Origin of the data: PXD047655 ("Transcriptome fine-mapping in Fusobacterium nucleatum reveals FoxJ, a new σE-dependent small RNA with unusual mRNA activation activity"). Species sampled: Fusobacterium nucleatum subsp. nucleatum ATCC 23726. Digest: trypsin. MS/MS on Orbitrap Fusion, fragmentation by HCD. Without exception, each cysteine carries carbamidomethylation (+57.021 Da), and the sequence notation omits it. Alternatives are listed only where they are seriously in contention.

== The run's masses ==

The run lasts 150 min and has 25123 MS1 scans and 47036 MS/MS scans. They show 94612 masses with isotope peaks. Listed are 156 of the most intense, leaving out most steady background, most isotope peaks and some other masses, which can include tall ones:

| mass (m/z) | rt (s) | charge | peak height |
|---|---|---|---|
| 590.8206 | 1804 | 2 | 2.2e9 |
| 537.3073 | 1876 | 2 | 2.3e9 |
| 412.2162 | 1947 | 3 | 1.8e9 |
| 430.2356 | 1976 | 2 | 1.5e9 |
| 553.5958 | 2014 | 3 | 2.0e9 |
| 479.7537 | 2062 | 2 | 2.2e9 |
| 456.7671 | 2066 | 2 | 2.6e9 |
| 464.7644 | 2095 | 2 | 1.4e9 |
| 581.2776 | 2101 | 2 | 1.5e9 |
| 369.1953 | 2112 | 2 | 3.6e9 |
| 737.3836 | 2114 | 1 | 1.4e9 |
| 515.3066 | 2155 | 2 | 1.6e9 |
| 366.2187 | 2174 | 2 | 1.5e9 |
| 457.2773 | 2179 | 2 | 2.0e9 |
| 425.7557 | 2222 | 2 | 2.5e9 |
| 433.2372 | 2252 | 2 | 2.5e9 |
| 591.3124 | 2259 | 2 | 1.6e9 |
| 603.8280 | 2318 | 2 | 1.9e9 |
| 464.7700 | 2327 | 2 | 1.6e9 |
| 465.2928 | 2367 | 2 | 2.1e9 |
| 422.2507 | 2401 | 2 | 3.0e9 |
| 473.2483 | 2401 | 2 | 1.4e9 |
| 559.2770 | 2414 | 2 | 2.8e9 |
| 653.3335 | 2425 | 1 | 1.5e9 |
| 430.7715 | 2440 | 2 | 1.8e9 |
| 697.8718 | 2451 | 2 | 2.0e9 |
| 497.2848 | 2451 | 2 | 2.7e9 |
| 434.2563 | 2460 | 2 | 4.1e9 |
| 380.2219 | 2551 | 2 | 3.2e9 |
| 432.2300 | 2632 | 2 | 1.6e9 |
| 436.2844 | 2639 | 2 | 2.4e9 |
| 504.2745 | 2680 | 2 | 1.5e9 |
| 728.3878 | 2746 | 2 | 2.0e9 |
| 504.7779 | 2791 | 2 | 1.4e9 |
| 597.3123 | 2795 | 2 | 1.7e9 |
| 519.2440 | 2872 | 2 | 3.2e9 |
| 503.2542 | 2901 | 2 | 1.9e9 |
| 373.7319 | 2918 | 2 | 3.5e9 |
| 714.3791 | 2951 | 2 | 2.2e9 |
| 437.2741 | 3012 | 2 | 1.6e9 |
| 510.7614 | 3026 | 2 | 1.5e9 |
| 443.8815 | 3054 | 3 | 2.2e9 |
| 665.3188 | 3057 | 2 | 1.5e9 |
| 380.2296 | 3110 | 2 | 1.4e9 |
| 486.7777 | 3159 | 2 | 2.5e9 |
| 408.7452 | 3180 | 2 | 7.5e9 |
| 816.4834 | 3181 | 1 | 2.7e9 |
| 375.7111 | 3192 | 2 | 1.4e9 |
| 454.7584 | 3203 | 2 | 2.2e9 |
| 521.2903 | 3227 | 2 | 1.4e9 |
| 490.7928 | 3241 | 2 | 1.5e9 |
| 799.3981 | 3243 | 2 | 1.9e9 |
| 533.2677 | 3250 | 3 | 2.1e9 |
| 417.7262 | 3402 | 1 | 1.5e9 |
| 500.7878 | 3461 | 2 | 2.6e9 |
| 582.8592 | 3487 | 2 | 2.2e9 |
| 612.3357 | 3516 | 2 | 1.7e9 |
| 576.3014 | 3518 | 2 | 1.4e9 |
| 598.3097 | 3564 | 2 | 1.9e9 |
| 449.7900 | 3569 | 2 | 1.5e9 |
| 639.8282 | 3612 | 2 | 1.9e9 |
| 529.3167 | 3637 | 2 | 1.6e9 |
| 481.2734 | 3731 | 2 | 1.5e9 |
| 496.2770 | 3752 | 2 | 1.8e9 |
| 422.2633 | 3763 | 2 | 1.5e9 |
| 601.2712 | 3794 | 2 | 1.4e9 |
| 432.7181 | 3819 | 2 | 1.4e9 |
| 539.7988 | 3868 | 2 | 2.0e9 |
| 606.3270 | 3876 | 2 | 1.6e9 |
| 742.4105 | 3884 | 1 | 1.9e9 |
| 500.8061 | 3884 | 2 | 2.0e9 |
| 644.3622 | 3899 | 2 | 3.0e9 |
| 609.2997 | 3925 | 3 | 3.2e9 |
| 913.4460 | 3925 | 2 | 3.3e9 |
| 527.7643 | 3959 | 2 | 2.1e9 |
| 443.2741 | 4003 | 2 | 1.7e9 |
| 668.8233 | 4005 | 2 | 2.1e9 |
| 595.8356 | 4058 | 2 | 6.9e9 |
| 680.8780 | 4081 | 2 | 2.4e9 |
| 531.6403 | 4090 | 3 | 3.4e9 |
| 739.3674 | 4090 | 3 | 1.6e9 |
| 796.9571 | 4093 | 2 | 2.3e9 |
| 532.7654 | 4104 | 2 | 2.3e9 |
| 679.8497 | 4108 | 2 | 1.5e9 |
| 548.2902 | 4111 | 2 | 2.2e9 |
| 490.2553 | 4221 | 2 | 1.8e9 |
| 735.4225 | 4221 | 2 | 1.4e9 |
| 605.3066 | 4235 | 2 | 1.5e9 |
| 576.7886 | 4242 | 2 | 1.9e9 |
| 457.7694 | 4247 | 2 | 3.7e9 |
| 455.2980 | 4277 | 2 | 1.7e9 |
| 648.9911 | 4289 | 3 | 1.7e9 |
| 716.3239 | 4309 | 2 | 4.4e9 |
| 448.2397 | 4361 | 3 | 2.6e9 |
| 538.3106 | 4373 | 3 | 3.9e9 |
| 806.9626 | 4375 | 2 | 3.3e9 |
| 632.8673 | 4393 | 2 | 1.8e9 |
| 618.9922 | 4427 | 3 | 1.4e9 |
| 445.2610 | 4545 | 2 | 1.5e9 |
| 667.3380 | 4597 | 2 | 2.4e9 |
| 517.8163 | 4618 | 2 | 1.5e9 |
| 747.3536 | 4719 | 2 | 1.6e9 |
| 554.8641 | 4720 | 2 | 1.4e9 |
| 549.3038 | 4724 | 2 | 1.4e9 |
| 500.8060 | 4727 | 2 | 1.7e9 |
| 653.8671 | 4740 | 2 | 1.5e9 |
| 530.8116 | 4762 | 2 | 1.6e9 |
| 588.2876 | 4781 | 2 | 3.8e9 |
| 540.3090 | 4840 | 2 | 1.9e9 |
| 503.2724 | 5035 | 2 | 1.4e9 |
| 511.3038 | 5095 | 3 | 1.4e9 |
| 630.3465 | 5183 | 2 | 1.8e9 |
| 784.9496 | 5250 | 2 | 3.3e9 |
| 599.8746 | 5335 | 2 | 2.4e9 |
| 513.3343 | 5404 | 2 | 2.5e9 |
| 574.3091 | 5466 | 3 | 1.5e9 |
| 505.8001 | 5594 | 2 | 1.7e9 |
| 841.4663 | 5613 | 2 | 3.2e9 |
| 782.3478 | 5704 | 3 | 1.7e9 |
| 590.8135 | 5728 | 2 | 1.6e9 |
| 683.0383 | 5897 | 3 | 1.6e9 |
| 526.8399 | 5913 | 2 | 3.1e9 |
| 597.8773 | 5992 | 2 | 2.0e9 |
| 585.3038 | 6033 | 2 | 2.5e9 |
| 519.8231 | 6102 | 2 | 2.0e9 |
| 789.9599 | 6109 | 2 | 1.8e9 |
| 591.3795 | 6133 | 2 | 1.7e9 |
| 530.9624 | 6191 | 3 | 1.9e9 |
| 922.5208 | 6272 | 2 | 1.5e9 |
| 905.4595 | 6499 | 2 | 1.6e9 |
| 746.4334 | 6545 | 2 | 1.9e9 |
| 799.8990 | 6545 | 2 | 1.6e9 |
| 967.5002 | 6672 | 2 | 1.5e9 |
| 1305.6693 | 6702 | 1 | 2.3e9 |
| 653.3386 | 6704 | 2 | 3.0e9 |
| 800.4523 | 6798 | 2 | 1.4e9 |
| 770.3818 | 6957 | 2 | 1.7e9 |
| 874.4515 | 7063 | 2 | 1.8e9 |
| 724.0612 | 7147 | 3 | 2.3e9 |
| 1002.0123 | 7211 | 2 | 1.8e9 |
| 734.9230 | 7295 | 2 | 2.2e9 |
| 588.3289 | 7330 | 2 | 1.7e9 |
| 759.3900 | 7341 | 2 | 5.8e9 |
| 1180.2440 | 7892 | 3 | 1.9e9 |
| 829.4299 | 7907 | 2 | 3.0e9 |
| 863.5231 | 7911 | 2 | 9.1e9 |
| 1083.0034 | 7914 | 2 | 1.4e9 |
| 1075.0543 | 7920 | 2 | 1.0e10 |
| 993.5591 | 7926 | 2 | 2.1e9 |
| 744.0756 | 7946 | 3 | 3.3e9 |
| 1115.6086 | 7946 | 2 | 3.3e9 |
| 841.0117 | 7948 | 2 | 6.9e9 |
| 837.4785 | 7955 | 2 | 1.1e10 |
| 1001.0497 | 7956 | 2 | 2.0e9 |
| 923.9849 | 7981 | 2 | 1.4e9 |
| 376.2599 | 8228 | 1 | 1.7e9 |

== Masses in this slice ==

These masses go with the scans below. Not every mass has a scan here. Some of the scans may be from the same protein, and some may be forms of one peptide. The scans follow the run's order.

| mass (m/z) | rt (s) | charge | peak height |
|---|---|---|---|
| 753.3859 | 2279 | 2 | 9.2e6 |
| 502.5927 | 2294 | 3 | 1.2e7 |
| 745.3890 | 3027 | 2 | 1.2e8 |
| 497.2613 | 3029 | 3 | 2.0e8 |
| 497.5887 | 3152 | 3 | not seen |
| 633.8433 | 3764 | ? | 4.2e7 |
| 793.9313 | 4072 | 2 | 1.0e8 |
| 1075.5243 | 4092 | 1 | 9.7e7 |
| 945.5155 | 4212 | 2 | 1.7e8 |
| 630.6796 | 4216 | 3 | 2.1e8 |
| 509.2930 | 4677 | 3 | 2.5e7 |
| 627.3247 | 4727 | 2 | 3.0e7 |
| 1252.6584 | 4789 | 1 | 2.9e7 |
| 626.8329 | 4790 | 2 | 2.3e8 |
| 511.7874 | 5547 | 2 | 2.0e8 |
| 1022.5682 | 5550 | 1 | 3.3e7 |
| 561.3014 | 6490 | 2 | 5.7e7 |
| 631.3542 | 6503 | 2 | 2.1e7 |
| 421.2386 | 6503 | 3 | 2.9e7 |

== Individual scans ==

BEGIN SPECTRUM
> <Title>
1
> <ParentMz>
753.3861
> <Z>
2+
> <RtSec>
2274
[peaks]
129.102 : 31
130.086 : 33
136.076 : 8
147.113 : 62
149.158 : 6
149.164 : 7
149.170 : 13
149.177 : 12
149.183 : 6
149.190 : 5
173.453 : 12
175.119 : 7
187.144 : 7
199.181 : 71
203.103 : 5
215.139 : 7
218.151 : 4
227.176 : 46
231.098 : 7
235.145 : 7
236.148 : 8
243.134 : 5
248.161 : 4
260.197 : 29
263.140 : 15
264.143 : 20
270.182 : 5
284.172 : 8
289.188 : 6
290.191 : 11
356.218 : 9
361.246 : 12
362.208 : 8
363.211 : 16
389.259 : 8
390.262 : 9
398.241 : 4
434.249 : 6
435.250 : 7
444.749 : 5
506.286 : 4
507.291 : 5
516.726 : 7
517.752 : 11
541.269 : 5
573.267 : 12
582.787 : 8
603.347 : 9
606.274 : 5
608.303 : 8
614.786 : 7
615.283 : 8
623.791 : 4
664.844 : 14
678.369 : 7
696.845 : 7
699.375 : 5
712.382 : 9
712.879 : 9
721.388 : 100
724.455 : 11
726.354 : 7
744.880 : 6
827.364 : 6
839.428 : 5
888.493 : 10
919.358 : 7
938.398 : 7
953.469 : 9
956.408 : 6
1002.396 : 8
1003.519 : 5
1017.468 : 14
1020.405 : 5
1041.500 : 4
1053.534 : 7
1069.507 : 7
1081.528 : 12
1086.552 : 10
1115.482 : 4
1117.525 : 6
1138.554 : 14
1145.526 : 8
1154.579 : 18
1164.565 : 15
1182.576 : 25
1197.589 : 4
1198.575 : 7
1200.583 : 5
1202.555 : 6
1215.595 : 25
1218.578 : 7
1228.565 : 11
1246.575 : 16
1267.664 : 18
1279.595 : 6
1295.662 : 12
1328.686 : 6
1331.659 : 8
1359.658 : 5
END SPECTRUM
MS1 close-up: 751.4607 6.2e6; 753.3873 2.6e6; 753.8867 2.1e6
Peptide call: ILEM[Oxidation]DRENQTIK (prob. 99%)
Ions assigned: 129.102: y1-H2O | 130.086: y1-NH3 | 147.113: y1 | 199.181: a2 | 227.176: b2 | 260.197: y2 | 356.218: b3 | 361.246: y3 | 444.749: y7++ | 573.267: b9++ | 603.347: y5 | 614.786: b10-H2O++ | 615.283: b10-NH3++ | 623.791: b10++ | 664.844: y11-CH4SO++ | 696.845: y11++ | 721.388: precursor-CH4SO++ | 744.880: precursor-NH3++ | 839.428: b7-CH4SO | 888.493: y7 | 953.469: b8-CH4SO | 1003.519: y8 | 1017.468: b8 | 1081.528: b9-CH4SO | 1086.552: y9-CH4SO | 1117.525: a9 | 1145.526: b9 | 1182.576: b10-CH4SO | 1215.595: y10-CH4SO | 1218.578: a10 | 1228.565: b10-H2O | 1246.575: b10 | 1279.595: y10 | 1295.662: b11-CH4SO | 1328.686: y11-CH4SO | 1331.659: a11 | 1359.658: b11

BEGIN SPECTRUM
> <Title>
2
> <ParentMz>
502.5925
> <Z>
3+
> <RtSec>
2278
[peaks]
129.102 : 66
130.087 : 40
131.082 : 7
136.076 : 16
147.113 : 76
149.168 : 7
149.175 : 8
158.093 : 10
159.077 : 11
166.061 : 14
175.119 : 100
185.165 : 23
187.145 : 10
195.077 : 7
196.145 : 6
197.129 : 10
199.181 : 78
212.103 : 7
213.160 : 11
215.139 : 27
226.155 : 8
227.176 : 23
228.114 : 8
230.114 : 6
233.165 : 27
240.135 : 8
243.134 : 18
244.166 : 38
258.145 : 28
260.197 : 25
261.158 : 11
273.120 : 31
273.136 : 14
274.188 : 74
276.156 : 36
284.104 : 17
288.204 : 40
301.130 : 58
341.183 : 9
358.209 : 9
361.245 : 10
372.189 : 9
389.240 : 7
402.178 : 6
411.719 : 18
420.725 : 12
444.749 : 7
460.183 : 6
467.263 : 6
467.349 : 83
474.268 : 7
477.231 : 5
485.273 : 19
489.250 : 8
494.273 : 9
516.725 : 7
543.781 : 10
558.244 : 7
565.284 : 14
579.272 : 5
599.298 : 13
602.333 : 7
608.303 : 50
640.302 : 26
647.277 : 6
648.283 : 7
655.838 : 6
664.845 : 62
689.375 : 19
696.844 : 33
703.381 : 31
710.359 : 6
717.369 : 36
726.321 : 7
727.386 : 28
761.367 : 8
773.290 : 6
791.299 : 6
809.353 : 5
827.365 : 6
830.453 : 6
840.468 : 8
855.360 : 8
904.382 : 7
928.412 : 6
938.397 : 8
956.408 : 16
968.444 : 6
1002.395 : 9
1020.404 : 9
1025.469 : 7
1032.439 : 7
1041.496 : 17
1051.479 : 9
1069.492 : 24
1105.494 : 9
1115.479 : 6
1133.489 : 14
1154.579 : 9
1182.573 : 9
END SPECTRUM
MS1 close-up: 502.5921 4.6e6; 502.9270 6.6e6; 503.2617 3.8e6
The same neutral mass as scan 1, at another charge and at about the same time. The peaks in common include scan 1's b2, y1, y2, y3, y7++ and y11++.
Peptide call: ILEM[Oxidation]DRENQTIK (prob. 99%)
Ions assigned: 129.102: y1-H2O | 130.087: y1-NH3 | 147.113: y1 | 199.181: a2 | 227.176: b2 | 260.197: y2 | 361.245: y3 | 444.749: y7++ | 608.303: y10-CH4SO++ | 640.302: y10++ | 664.845: y11-CH4SO++ | 696.844: y11++ | 1182.573: b10-CH4SO

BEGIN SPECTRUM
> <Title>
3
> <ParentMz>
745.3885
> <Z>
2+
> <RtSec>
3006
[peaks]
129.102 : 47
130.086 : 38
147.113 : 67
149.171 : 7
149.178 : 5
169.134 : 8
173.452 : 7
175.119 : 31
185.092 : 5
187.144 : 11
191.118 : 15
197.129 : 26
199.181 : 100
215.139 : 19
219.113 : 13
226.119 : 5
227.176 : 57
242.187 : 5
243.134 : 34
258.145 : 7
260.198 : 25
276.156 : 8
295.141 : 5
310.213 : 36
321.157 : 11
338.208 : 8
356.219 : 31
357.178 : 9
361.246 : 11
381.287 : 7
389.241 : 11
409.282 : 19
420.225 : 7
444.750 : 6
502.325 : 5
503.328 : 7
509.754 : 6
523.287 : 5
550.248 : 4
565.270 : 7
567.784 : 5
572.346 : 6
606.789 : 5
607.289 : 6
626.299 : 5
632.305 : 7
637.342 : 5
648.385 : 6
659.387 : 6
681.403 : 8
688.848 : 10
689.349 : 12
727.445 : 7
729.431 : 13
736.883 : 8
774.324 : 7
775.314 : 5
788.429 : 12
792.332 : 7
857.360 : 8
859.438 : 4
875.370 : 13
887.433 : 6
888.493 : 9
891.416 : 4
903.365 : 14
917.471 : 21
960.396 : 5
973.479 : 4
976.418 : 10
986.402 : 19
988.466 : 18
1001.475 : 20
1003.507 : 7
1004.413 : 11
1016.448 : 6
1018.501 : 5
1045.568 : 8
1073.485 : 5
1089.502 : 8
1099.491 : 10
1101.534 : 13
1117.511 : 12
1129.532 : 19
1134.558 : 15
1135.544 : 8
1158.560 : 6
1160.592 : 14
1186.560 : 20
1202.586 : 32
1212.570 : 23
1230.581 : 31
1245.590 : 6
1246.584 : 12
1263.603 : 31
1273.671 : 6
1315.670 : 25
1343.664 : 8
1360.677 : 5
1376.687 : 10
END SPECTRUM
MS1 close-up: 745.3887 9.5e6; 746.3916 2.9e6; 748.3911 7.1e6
Relative to scan 2, this peptide measures about 15.99 Da lighter. Shared peaks include that scan's b2, y1, y2, y3 and y7++. Moved by the same mass, divided by the ion's charge: that scan's y10++ to 632.305, y11++ to 688.848.
Peptide call: ILEMDRENQTIK (prob. 99%)
Ions assigned: 129.102: y1-H2O | 130.086: y1-NH3 | 147.113: y1 | 187.144: internal TI-CO | 197.129: internal TI-H2O | 199.181: a2 | 215.139: internal TI | 227.176: b2 | 242.187: y2-H2O | 243.134: internal LE | 260.198: y2 | 338.208: b3-H2O | 356.219: b3 | 361.246: y3 | 444.750: y7++ | 565.270: b9++ | 567.784: y9++ | 606.789: b10-H2O++ | 607.289: b10-H2O++ M+1 | 632.305: y10++ | 688.848: y11++ | 689.349: y11++ M+1 | 736.883: precursor-NH3++ | 859.438: a7 | 887.433: b7 | 888.493: y7 | 973.479: a8 | 1001.475: b8 | 1101.534: a9 | 1129.532: b9 | 1134.558: y9 | 1202.586: a10 | 1212.570: b10-H2O | 1230.581: b10 | 1245.590: y10-H2O | 1246.584: y10-NH3 | 1263.603: y10 | 1315.670: a11 | 1343.664: b11 | 1376.687: y11

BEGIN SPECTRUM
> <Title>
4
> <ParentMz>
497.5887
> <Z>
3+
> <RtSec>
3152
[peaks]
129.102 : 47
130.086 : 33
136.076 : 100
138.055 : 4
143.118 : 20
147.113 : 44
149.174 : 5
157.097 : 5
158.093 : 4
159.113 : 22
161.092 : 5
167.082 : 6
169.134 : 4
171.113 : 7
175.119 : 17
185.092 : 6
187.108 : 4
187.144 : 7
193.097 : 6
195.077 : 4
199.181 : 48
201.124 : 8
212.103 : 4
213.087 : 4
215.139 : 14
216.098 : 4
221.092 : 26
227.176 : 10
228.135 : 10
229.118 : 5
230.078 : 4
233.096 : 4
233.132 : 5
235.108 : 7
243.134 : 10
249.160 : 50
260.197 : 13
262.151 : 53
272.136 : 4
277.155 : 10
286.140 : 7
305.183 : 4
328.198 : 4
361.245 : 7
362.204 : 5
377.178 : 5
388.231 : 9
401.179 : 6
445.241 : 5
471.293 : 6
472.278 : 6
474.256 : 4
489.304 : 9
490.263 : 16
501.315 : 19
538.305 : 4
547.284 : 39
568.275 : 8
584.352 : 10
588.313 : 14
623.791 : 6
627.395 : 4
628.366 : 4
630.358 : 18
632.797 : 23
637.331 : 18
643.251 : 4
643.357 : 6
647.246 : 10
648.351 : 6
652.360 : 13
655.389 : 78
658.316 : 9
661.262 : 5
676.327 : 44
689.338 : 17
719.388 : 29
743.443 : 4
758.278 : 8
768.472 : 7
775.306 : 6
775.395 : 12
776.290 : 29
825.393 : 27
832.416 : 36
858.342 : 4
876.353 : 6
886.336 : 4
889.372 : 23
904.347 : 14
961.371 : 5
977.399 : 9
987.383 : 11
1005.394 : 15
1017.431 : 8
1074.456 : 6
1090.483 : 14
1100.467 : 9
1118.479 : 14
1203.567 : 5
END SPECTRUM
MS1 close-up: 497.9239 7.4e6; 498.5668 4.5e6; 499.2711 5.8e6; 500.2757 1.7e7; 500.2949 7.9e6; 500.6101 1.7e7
Relative to scan 3, this peptide measures about 0.98 Da heavier. Recurring here: that scan's b2, y1, y2 and y3. Shifted by that mass, divided by the ion's charge: scan 3's y7++ to 445.241, y9++ to 568.275, y10++ to 632.797, y11++ to 689.338.
Peptide call: ILEMDREN[Deamidated]QTIK (prob. 98%)
Ions assigned: 129.102: y1-H2O | 130.086: y1-NH3 | 147.113: y1 | 199.181: a2 | 227.176: b2 | 260.197: y2 | 361.245: y3 | 445.241: y7++ | 471.293: y4-H2O | 472.278: y4-NH3 | 489.304: y4 | 568.275: y9++ | 623.791: y10-H2O++ | 632.797: y10++ | 689.338: y11++

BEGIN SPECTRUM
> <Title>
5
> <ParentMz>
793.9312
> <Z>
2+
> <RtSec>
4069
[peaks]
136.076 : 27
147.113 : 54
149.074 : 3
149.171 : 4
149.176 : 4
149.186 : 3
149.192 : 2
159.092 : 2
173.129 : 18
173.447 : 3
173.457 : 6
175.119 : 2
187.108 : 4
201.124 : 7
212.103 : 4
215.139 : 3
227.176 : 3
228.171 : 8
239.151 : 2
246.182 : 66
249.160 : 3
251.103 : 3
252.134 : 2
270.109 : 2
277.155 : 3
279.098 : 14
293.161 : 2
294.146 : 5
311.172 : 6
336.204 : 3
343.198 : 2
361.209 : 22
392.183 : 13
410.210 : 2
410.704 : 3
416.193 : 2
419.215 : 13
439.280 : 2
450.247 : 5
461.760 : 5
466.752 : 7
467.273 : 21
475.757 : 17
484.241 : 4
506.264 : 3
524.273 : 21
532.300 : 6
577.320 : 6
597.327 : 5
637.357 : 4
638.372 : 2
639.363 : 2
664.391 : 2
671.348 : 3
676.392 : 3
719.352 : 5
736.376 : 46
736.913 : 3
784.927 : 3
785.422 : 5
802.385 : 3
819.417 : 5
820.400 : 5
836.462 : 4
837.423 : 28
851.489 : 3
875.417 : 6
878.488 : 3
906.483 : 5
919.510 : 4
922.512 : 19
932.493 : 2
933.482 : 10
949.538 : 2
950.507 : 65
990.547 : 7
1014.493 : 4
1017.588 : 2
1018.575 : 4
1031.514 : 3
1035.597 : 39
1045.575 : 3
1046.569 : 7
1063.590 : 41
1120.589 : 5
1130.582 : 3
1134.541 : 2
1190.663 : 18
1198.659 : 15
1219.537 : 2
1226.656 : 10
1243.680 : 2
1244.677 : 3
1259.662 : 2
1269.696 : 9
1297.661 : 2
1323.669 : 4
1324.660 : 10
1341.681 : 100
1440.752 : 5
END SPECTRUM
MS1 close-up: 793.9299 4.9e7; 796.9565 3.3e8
Peptide call: NPVRPGDTLIYDVK (prob. 99%)
Ions assigned: 136.076: immonium Y | 147.113: y1 | 212.103: b2 | 215.139: internal TL | 227.176: internal LI | 228.171: y2-H2O | 246.182: y2 | 249.160: internal IY-CO | 251.103: internal YD-CO | 270.109: internal PGD | 277.155: internal IY | 279.098: internal YD | 293.161: b3-H2O | 294.146: b3-NH3 | 311.172: b3 | 343.198: y3-H2O | 361.209: y3 | 392.183: internal IYD | 410.210: b8-H2O++ | 410.704: b8-NH3++ | 419.215: b8++ | 439.280: a4 | 450.247: b4-NH3 | 466.752: b9-H2O++ | 467.273: b4 | 475.757: b9++ | 484.241: internal PGDTL | 506.264: y4-H2O | 524.273: y4 | 532.300: b10++ | 597.327: internal PGDTLI | 637.357: y5 | 671.348: b12++ | 719.352: b7-NH3 | 736.376: b7 | 736.913: y13++ | 784.927: precursor-H2O++ | 785.422: precursor-NH3++ | 819.417: b8-H2O | 820.400: b8-NH3 | 837.423: b8 | 851.489: y7 | 922.512: a9 | 932.493: b9-H2O | 933.482: b9-NH3 | 950.507: b9 | 1035.597: a10 | 1045.575: b10-H2O | 1046.569: b10-NH3 | 1063.590: b10 | 1120.589: y10 | 1198.659: a11 | 1226.656: b11 | 1259.662: y11-NH3 | 1323.669: b12-H2O | 1324.660: b12-NH3 | 1341.681: b12 | 1440.752: b13

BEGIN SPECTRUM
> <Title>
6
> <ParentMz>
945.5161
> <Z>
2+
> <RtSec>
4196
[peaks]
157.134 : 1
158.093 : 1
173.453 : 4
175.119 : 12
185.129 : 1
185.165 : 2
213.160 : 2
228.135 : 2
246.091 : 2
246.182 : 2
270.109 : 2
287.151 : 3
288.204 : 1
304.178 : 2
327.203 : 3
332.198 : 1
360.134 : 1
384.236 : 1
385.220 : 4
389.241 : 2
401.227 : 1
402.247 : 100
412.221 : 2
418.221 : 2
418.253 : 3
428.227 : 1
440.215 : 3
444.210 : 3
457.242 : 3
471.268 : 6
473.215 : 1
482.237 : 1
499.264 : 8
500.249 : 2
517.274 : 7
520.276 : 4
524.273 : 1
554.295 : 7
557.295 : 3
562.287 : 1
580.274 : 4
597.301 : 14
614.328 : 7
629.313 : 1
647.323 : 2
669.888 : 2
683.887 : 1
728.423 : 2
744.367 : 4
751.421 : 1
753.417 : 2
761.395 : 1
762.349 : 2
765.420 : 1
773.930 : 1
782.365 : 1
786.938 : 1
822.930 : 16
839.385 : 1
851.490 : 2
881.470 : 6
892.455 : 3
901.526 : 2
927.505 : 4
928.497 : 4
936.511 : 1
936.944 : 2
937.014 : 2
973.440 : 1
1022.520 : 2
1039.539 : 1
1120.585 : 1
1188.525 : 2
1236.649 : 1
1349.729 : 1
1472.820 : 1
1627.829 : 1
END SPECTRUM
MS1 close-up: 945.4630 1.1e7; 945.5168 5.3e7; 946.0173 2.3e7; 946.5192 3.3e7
Against scan 5, this peptide measures about 303.17 Da heavier. Recurring here: that scan's y2, y4, y7 and y10. Moved by the same mass, divided by the ion's charge: that scan's b7 to 1039.539 (b9 here), b10++ to 683.887 (b12++ here), b12++ to 822.930 (b14++ here).
Peptide call: FRNPVRPGDTLIYDVK (prob. 90%)
Ions assigned: 246.182: y2 | 287.151: b2-NH3 | 304.178: b2 | 418.221: b3 | 520.276: b9++ | 524.273: y4 | 562.287: b10-NH3++ | 683.887: b12++ | 753.417: b6-NH3 | 765.420: b13++ | 822.930: b14++ | 851.490: y7 | 936.511: precursor-H2O++ | 937.014: precursor-H2O++ M+1 | 1022.520: b9-NH3 | 1039.539: b9 | 1120.585: y10 | 1236.649: b11-NH3 | 1349.729: b12-NH3 | 1472.820: y13 | 1627.829: b14-NH3

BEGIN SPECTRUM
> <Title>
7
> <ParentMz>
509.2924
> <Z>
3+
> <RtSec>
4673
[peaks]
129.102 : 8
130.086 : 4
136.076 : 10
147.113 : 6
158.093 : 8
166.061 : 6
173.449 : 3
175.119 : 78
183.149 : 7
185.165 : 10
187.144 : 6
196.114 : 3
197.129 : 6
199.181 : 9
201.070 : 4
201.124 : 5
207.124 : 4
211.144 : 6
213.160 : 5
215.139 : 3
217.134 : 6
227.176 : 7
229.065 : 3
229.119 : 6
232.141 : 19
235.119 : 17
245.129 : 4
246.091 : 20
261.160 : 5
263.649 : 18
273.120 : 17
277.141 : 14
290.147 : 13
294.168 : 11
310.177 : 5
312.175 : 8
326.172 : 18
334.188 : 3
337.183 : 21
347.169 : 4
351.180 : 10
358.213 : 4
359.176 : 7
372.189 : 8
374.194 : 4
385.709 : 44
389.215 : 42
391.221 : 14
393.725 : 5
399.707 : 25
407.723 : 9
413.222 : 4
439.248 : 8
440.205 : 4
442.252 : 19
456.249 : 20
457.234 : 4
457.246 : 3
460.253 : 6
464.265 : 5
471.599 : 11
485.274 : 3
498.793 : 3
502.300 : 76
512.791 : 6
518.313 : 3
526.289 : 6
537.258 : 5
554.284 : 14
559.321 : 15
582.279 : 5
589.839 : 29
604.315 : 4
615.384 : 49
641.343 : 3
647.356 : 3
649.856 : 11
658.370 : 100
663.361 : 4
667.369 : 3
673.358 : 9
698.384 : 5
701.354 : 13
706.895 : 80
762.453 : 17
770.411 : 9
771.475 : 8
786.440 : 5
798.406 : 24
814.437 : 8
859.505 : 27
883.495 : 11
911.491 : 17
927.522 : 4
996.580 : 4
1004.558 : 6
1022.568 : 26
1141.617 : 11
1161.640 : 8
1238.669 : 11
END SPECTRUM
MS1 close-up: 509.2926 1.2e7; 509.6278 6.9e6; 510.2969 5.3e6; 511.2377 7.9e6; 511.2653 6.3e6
Peptide call: IPHRYPFLLVDR (prob. 99%)
Ions assigned: 136.076: immonium Y | 158.093: y1-NH3 | 175.119: y1 | 183.149: a2 | 185.165: internal LV-CO | 199.181: internal LL-CO | 207.124: internal PH-CO | 211.144: b2 | 213.160: internal LV | 217.134: internal PF-CO | 227.176: internal LL | 235.119: internal PH | 245.129: internal PF | 261.160: internal FL | 273.120: y2-NH3 | 290.147: y2 | 294.168: internal HR | 334.188: b5++ | 358.213: internal PFL | 372.189: y3-NH3 | 389.215: y3 | 391.221: internal PHR | 439.248: y10+++ | 456.249: b7++ | 457.234: internal HRY | 471.599: y11+++ | 485.274: y4-NH3 | 502.300: y4 | 512.791: b8++ | 554.284: internal PHRY | 589.839: y9++ | 615.384: y5 | 649.856: y10-NH3++ | 658.370: y10++ | 667.369: b5 | 698.384: y11-NH3++ | 706.895: y11++ | 762.453: y6 | 798.406: internal PHRYPF | 859.505: y7 | 883.495: a7 | 911.491: b7 | 1004.558: y8-H2O | 1022.568: y8 | 1161.640: y9-NH3

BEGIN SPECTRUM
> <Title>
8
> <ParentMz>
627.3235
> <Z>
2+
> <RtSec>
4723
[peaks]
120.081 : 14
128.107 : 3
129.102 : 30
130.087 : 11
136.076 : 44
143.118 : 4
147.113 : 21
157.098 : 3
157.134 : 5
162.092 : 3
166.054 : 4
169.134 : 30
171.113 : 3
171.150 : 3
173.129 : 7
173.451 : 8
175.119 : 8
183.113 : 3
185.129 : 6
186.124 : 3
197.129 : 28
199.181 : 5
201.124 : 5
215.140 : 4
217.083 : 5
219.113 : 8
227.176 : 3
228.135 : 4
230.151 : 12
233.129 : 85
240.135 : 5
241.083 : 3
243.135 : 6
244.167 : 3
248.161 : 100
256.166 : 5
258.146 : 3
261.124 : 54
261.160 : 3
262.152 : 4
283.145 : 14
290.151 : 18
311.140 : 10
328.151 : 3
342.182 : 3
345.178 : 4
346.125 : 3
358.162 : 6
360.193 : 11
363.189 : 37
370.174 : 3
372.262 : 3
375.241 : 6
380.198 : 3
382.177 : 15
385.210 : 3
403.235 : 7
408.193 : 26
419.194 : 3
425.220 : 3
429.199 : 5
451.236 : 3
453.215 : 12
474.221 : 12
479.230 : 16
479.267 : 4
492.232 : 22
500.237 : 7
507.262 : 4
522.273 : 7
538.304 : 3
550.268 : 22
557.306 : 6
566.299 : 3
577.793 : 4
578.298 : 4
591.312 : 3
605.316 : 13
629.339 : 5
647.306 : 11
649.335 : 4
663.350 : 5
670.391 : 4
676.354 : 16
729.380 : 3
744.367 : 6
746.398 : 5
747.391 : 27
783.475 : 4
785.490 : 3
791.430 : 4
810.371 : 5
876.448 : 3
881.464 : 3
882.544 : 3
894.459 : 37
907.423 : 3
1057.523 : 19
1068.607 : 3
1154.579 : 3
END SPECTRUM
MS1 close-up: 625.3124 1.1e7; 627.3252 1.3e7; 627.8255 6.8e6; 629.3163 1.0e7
Peptide call: VPYFAAIEN[Deamidated]TK (prob. 99%)
Ions assigned: 120.081: immonium F | 129.102: y1-H2O | 130.087: y1-NH3 | 136.076: immonium Y | 147.113: y1 | 157.134: internal AI-CO | 169.134: a2 | 185.129: internal AI | 197.129: b2 | 215.140: internal IE-CO | 217.083: internal N[Deamidated]T | 219.113: internal FA | 230.151: y2-H2O | 233.129: internal PY-CO | 243.135: internal IE | 248.161: y2 | 256.166: internal AAI | 261.124: internal PY | 283.145: internal YF-CO | 290.151: internal FAA | 311.140: internal YF | 342.182: b3-H2O | 345.178: y3-H2O | 346.125: internal EN[Deamidated]T | 358.162: internal IEN[Deamidated] | 360.193: b3 | 363.189: y3 | 382.177: internal YFA | 385.210: internal AAIE | 403.235: internal FAAI | 408.193: internal PYF | 429.199: internal AIEN[Deamidated] | 453.215: internal YFAA | 474.221: y4-H2O | 479.230: internal PYFA | 479.267: a4 | 492.232: y4 | 507.262: b4 | 550.268: internal PYFAA | 577.793: y10++ | 578.298: b5 | 605.316: y5 | 649.335: b6 | 663.350: internal PYFAAI | 676.354: y6 | 729.380: y7-H2O | 747.391: y7 | 876.448: y8-H2O | 894.459: y8 | 1057.523: y9 | 1154.579: y10

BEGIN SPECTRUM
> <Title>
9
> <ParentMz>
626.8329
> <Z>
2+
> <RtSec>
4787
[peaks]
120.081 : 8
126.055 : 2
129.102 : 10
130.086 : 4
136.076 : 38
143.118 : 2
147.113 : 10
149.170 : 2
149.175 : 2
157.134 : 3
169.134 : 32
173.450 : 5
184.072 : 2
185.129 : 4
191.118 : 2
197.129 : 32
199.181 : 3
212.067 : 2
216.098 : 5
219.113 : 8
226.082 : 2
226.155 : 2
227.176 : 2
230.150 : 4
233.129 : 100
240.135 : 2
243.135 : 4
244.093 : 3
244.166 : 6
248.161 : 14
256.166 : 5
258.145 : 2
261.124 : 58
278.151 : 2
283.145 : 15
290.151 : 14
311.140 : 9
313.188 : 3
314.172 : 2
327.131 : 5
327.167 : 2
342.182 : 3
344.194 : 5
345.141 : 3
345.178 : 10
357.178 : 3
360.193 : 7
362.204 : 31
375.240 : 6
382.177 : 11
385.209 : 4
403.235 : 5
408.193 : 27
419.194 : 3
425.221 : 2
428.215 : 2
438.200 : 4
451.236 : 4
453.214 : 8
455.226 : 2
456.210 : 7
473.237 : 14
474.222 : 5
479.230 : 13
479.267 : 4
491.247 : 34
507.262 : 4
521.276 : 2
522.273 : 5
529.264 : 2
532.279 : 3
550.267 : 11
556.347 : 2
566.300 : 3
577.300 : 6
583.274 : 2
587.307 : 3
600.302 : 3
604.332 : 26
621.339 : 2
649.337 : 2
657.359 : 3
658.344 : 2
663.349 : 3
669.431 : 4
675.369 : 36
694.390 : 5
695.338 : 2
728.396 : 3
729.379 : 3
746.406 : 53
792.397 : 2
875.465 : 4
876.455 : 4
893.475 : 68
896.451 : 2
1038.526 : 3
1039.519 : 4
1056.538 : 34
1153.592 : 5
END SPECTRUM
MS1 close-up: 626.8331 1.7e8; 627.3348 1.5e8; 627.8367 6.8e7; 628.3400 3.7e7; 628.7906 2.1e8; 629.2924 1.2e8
Relative to scan 8, this peptide measures about 0.98 Da lighter. Shared peaks include that scan's b2, b3, b4, b6, y1 and y2. Shifted by that mass: scan 8's y3 to 362.204, y4 to 491.247, y5 to 604.332, y6 to 675.369, y7 to 746.406.
Peptide call: VPYFAAIENTK (prob. 99%)
Ions assigned: 120.081: immonium F | 129.102: y1-H2O | 130.086: y1-NH3 | 136.076: immonium Y | 147.113: y1 | 157.134: internal AI-CO | 169.134: a2 | 185.129: internal AI | 191.118: internal FA-CO | 197.129: b2 | 216.098: internal NT | 219.113: internal FA | 226.082: internal EN-H2O | 230.150: y2-H2O | 233.129: internal PY-CO | 243.135: internal IE | 244.093: internal EN | 248.161: y2 | 256.166: internal AAI | 261.124: internal PY | 283.145: internal YF-CO | 290.151: internal FAA | 311.140: internal YF | 314.172: internal AIE | 327.131: internal ENT-H2O | 342.182: b3-H2O | 344.194: y3-H2O | 345.141: internal ENT | 345.178: y3-NH3 | 357.178: internal IEN | 360.193: b3 | 362.204: y3 | 382.177: internal YFA | 385.209: internal AAIE | 403.235: internal FAAI | 408.193: internal PYF | 428.215: internal AIEN | 453.214: internal YFAA | 473.237: y4-H2O | 474.222: y4-NH3 | 479.230: internal PYFA | 479.267: a4 | 491.247: y4 | 507.262: b4 | 550.267: internal PYFAA | 577.300: y10++ | 587.307: y5-NH3 | 604.332: y5 | 621.339: a6 | 649.337: b6 | 657.359: y6-H2O | 658.344: y6-NH3 | 663.349: internal PYFAAI | 675.369: y6 | 728.396: y7-H2O | 729.379: y7-NH3 | 746.406: y7 | 875.465: y8-H2O | 876.455: y8-NH3 | 893.475: y8 | 1038.526: y9-H2O | 1039.519: y9-NH3 | 1056.538: y9 | 1153.592: y10

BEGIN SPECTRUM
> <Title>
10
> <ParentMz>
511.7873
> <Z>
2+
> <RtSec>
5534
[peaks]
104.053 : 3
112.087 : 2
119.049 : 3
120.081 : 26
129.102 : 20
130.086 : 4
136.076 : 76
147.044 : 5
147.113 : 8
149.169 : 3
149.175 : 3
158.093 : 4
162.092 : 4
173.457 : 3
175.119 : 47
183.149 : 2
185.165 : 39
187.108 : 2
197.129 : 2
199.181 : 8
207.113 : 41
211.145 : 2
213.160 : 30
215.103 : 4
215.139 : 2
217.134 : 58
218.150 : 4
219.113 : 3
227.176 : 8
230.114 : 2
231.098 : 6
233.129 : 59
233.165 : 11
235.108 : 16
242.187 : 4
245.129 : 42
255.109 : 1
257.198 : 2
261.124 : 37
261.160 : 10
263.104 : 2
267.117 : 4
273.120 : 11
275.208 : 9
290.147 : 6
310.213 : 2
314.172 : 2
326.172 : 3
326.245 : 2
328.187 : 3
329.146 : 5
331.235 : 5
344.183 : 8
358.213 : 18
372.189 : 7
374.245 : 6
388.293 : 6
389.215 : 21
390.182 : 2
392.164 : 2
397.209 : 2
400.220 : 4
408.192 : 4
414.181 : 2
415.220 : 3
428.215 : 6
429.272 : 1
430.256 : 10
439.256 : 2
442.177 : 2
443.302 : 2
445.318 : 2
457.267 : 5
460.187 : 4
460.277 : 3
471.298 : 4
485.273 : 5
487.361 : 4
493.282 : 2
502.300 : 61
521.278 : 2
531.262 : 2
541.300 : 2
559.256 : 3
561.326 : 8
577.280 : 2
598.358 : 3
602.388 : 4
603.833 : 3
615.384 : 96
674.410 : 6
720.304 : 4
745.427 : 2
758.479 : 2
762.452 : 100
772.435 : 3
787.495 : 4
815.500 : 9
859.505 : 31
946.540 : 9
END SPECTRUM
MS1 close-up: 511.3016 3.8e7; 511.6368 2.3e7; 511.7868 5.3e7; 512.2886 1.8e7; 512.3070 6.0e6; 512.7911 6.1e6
Relative to scan 7, the neutral mass is about 503.30 Da lighter. Recurring here: that scan's y1, y2, y3, y4, y5, y6 and y7. Shifted by that mass: scan 7's b7 to 408.192 (b3 here).
Peptide call: YPFLLVDR (prob. 99%)
Ions assigned: 112.087: immonium R-NH3 | 120.081: immonium F | 136.076: immonium Y | 158.093: y1-NH3 | 175.119: y1 | 185.165: internal LV-CO | 187.108: internal VD-CO | 199.181: internal LL-CO | 213.160: internal LV | 215.103: internal VD | 217.134: internal PF-CO | 227.176: internal LL | 233.129: a2 | 233.165: internal FL-CO | 245.129: internal PF | 261.124: b2 | 261.160: internal FL | 273.120: y2-NH3 | 290.147: y2 | 326.245: internal LLV | 328.187: internal LVD | 358.213: internal PFL | 372.189: y3-NH3 | 374.245: internal FLL | 389.215: y3 | 390.182: b3-H2O | 408.192: b3 | 430.256: y7++ | 471.298: internal PFLL | 485.273: y4-NH3 | 493.282: a4 | 502.300: y4 | 521.278: b4 | 598.358: y5-NH3 | 615.384: y5 | 745.427: y6-NH3 | 762.452: y6 | 859.505: y7

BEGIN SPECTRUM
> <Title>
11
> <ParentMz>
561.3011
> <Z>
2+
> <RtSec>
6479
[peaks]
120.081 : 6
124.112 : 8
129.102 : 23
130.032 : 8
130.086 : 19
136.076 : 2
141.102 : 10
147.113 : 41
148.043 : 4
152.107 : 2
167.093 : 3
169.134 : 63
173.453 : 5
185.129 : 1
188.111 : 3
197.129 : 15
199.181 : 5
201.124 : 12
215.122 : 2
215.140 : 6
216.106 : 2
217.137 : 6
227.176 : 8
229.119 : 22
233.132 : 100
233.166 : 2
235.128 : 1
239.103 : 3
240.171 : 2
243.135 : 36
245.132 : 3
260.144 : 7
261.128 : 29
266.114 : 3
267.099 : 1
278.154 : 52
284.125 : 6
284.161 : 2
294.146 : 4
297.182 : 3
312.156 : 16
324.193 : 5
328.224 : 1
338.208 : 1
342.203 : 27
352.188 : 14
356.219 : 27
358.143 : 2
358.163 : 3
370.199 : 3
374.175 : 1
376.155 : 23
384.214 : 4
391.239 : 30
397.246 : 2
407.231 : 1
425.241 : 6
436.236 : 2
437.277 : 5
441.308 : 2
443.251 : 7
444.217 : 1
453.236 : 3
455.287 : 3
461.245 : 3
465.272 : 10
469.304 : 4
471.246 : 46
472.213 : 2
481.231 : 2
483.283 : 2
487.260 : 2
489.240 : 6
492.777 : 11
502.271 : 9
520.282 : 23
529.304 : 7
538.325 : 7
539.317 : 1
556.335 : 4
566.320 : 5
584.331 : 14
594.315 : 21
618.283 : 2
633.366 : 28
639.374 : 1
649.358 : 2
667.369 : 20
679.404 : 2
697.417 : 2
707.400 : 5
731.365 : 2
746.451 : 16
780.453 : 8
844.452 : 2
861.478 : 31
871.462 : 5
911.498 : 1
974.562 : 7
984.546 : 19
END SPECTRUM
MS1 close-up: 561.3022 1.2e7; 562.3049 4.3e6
Peptide call: M[Oxidation]LDILEIMK (prob. 99%)
Ions assigned: 129.102: y1-H2O | 130.086: y1-NH3 | 147.113: y1 | 197.129: b2-CH4SO | 233.132: a2 | 260.144: y2-H2O | 261.128: b2 | 278.154: y2 | 312.156: b3-CH4SO | 338.208: internal ILE-H2O | 342.203: internal LDI | 356.219: internal ILE | 358.143: b3-H2O | 374.175: internal EIM | 376.155: b3 | 391.239: y3 | 425.241: b4-CH4SO | 455.287: internal LDIL | 461.245: a4 | 469.304: internal ILEI | 471.246: internal DILE | 487.260: internal LEIM | 489.240: b4 | 502.271: y4-H2O | 520.282: y4 | 529.304: precursor-CH4SO++ | 538.325: b5-CH4SO | 633.366: y5 | 667.369: b6-CH4SO | 731.365: b6 | 746.451: y6 | 780.453: b7-CH4SO | 844.452: b7 | 861.478: y7 | 911.498: b8-CH4SO | 974.562: y8

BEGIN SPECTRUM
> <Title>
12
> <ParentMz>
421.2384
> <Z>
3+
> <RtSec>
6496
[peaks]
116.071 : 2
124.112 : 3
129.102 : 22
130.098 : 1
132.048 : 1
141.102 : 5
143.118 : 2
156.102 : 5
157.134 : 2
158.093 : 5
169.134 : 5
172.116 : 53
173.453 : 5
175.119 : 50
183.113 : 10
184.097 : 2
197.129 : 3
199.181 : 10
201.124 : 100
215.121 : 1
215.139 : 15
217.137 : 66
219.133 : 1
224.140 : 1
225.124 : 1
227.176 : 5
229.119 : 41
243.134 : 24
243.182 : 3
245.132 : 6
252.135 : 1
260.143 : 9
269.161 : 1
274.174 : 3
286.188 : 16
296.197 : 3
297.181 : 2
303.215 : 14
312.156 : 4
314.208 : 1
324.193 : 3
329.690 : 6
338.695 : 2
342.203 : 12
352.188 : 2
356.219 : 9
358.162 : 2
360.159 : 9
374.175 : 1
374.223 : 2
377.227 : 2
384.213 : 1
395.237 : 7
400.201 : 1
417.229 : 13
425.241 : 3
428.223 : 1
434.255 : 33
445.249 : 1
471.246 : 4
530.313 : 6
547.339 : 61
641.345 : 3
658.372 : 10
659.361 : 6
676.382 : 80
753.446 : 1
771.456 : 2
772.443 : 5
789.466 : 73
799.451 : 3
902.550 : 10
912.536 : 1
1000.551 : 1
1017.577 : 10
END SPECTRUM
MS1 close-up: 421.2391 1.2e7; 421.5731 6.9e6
Peptide call: MLDILEIMKR (prob. 99%)
Ions assigned: 158.093: y1-NH3 | 175.119: y1 | 199.181: internal IL-CO | 201.124: internal LD-CO | 215.139: internal LE-CO | 217.137: a2 | 225.124: internal LE-H2O | 227.176: internal IL | 229.119: internal LD | 243.134: internal LE | 245.132: b2 | 260.143: internal MK | 274.174: y4++ | 286.188: y2-NH3 | 303.215: y2 | 329.690: y5-H2O++ | 338.695: y5++ | 342.203: internal LDI | 356.219: internal ILE | 360.159: b3 | 374.175: internal EIM | 395.237: y6++ | 417.229: y3-NH3 | 434.255: y3 | 471.246: internal DILE | 530.313: y4-NH3 | 547.339: y4 | 658.372: y5-H2O | 659.361: y5-NH3 | 676.382: y5 | 771.456: y6-H2O | 772.443: y6-NH3 | 789.466: y6 | 902.550: y7 | 1000.551: y8-NH3 | 1017.577: y8

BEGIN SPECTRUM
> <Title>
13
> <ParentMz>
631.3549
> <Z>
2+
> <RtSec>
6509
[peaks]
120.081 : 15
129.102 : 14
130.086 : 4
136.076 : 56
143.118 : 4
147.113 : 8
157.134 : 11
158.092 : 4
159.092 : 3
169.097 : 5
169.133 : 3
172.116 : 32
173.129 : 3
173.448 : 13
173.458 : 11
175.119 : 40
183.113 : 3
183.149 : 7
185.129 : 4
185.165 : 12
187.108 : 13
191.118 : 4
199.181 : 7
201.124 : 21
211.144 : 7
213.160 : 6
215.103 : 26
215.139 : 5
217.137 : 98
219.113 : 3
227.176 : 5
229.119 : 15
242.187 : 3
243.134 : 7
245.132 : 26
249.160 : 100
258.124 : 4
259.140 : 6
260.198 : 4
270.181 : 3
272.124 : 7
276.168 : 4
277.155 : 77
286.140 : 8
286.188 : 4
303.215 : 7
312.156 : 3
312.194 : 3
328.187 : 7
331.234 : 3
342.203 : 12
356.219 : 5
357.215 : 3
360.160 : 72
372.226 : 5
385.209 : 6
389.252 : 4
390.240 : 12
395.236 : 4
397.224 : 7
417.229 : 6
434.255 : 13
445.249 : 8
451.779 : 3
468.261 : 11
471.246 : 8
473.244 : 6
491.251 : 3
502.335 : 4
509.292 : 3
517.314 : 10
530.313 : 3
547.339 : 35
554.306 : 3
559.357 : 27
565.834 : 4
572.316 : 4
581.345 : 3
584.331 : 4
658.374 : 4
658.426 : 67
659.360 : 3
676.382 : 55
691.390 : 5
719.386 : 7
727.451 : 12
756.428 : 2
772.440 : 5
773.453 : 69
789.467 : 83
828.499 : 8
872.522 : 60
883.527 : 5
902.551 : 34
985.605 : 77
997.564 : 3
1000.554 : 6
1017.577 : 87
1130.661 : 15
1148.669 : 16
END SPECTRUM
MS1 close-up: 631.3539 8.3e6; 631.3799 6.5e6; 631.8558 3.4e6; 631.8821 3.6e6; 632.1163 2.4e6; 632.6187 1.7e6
Same neutral mass as scan 12, at another charge and at about the same time. Shared peaks include scan 12's y2, y3, y4, y5, y6, y6++, y7 and y8.
Peptide call: MLDILEIMKR (prob. 99%)
Ions assigned: 158.092: y1-NH3 | 175.119: y1 | 217.137: a2 | 245.132: b2 | 286.188: y2-NH3 | 303.215: y2 | 342.203: internal LDI | 356.219: internal ILE | 360.160: b3 | 395.236: y6++ | 417.229: y3-NH3 | 434.255: y3 | 445.249: a4 | 451.779: y7++ | 471.246: internal DILE | 473.244: b4 | 509.292: y8++ | 530.313: y4-NH3 | 547.339: y4 | 565.834: y9++ | 658.374: y5-H2O | 659.360: y5-NH3 | 676.382: y5 | 772.440: y6-NH3 | 789.467: y6 | 902.551: y7 | 1000.554: y8-NH3 | 1017.577: y8 | 1130.661: y9
Probably mixed in: IYLVDVGLLTR [z=2] - 276.168: y2 | 277.155: b2 | 389.252: y3 | 390.240: b3 | 502.335: y4 | 559.357: y5 | 658.426: y6 | 773.453: y7 | 872.522: y8 | 985.605: y9 | 1148.669: y10

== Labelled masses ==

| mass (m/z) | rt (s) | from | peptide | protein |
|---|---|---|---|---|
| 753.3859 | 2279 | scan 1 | ILEM[Oxidation]DRENQTIK | fabZ |
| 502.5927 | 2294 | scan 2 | ILEM[Oxidation]DRENQTIK | fabZ |
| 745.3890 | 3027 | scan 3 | ILEMDRENQTIK | fabZ |
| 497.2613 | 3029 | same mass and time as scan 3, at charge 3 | ILEMDRENQTIK | fabZ |
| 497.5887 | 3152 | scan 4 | ILEMDREN[Deamidated]QTIK | fabZ |
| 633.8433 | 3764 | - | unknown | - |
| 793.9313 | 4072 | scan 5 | NPVRPGDTLIYDVK | fabZ |
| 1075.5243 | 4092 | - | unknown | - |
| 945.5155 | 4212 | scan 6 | FRNPVRPGDTLIYDVK | fabZ |
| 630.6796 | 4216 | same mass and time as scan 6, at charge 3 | FRNPVRPGDTLIYDVK | fabZ |
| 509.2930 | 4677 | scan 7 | IPHRYPFLLVDR | fabZ |
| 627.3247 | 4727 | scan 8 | VPYFAAIEN[Deamidated]TK | fabZ |
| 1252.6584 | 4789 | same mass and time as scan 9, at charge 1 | VPYFAAIENTK | fabZ |
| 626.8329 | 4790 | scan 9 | VPYFAAIENTK | fabZ |
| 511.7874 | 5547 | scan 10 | YPFLLVDR | fabZ |
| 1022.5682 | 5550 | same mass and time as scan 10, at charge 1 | YPFLLVDR | fabZ |
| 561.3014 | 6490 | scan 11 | M[Oxidation]LDILEIMK | fabZ |
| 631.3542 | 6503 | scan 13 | MLDILEIMKR | fabZ |
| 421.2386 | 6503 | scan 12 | MLDILEIMKR | fabZ |

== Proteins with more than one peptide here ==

- Scans 1, 2, 3, 4, 5, 6, 7, 8, 9, 10, 11, 12 and 13: 8 peptides of 3-hydroxyacyl-[acyl-carrier-protein] dehydratase FabZ (fabZ, D5RAK3). These scans cover residues 1-34 and 81-107 of its 141 residues.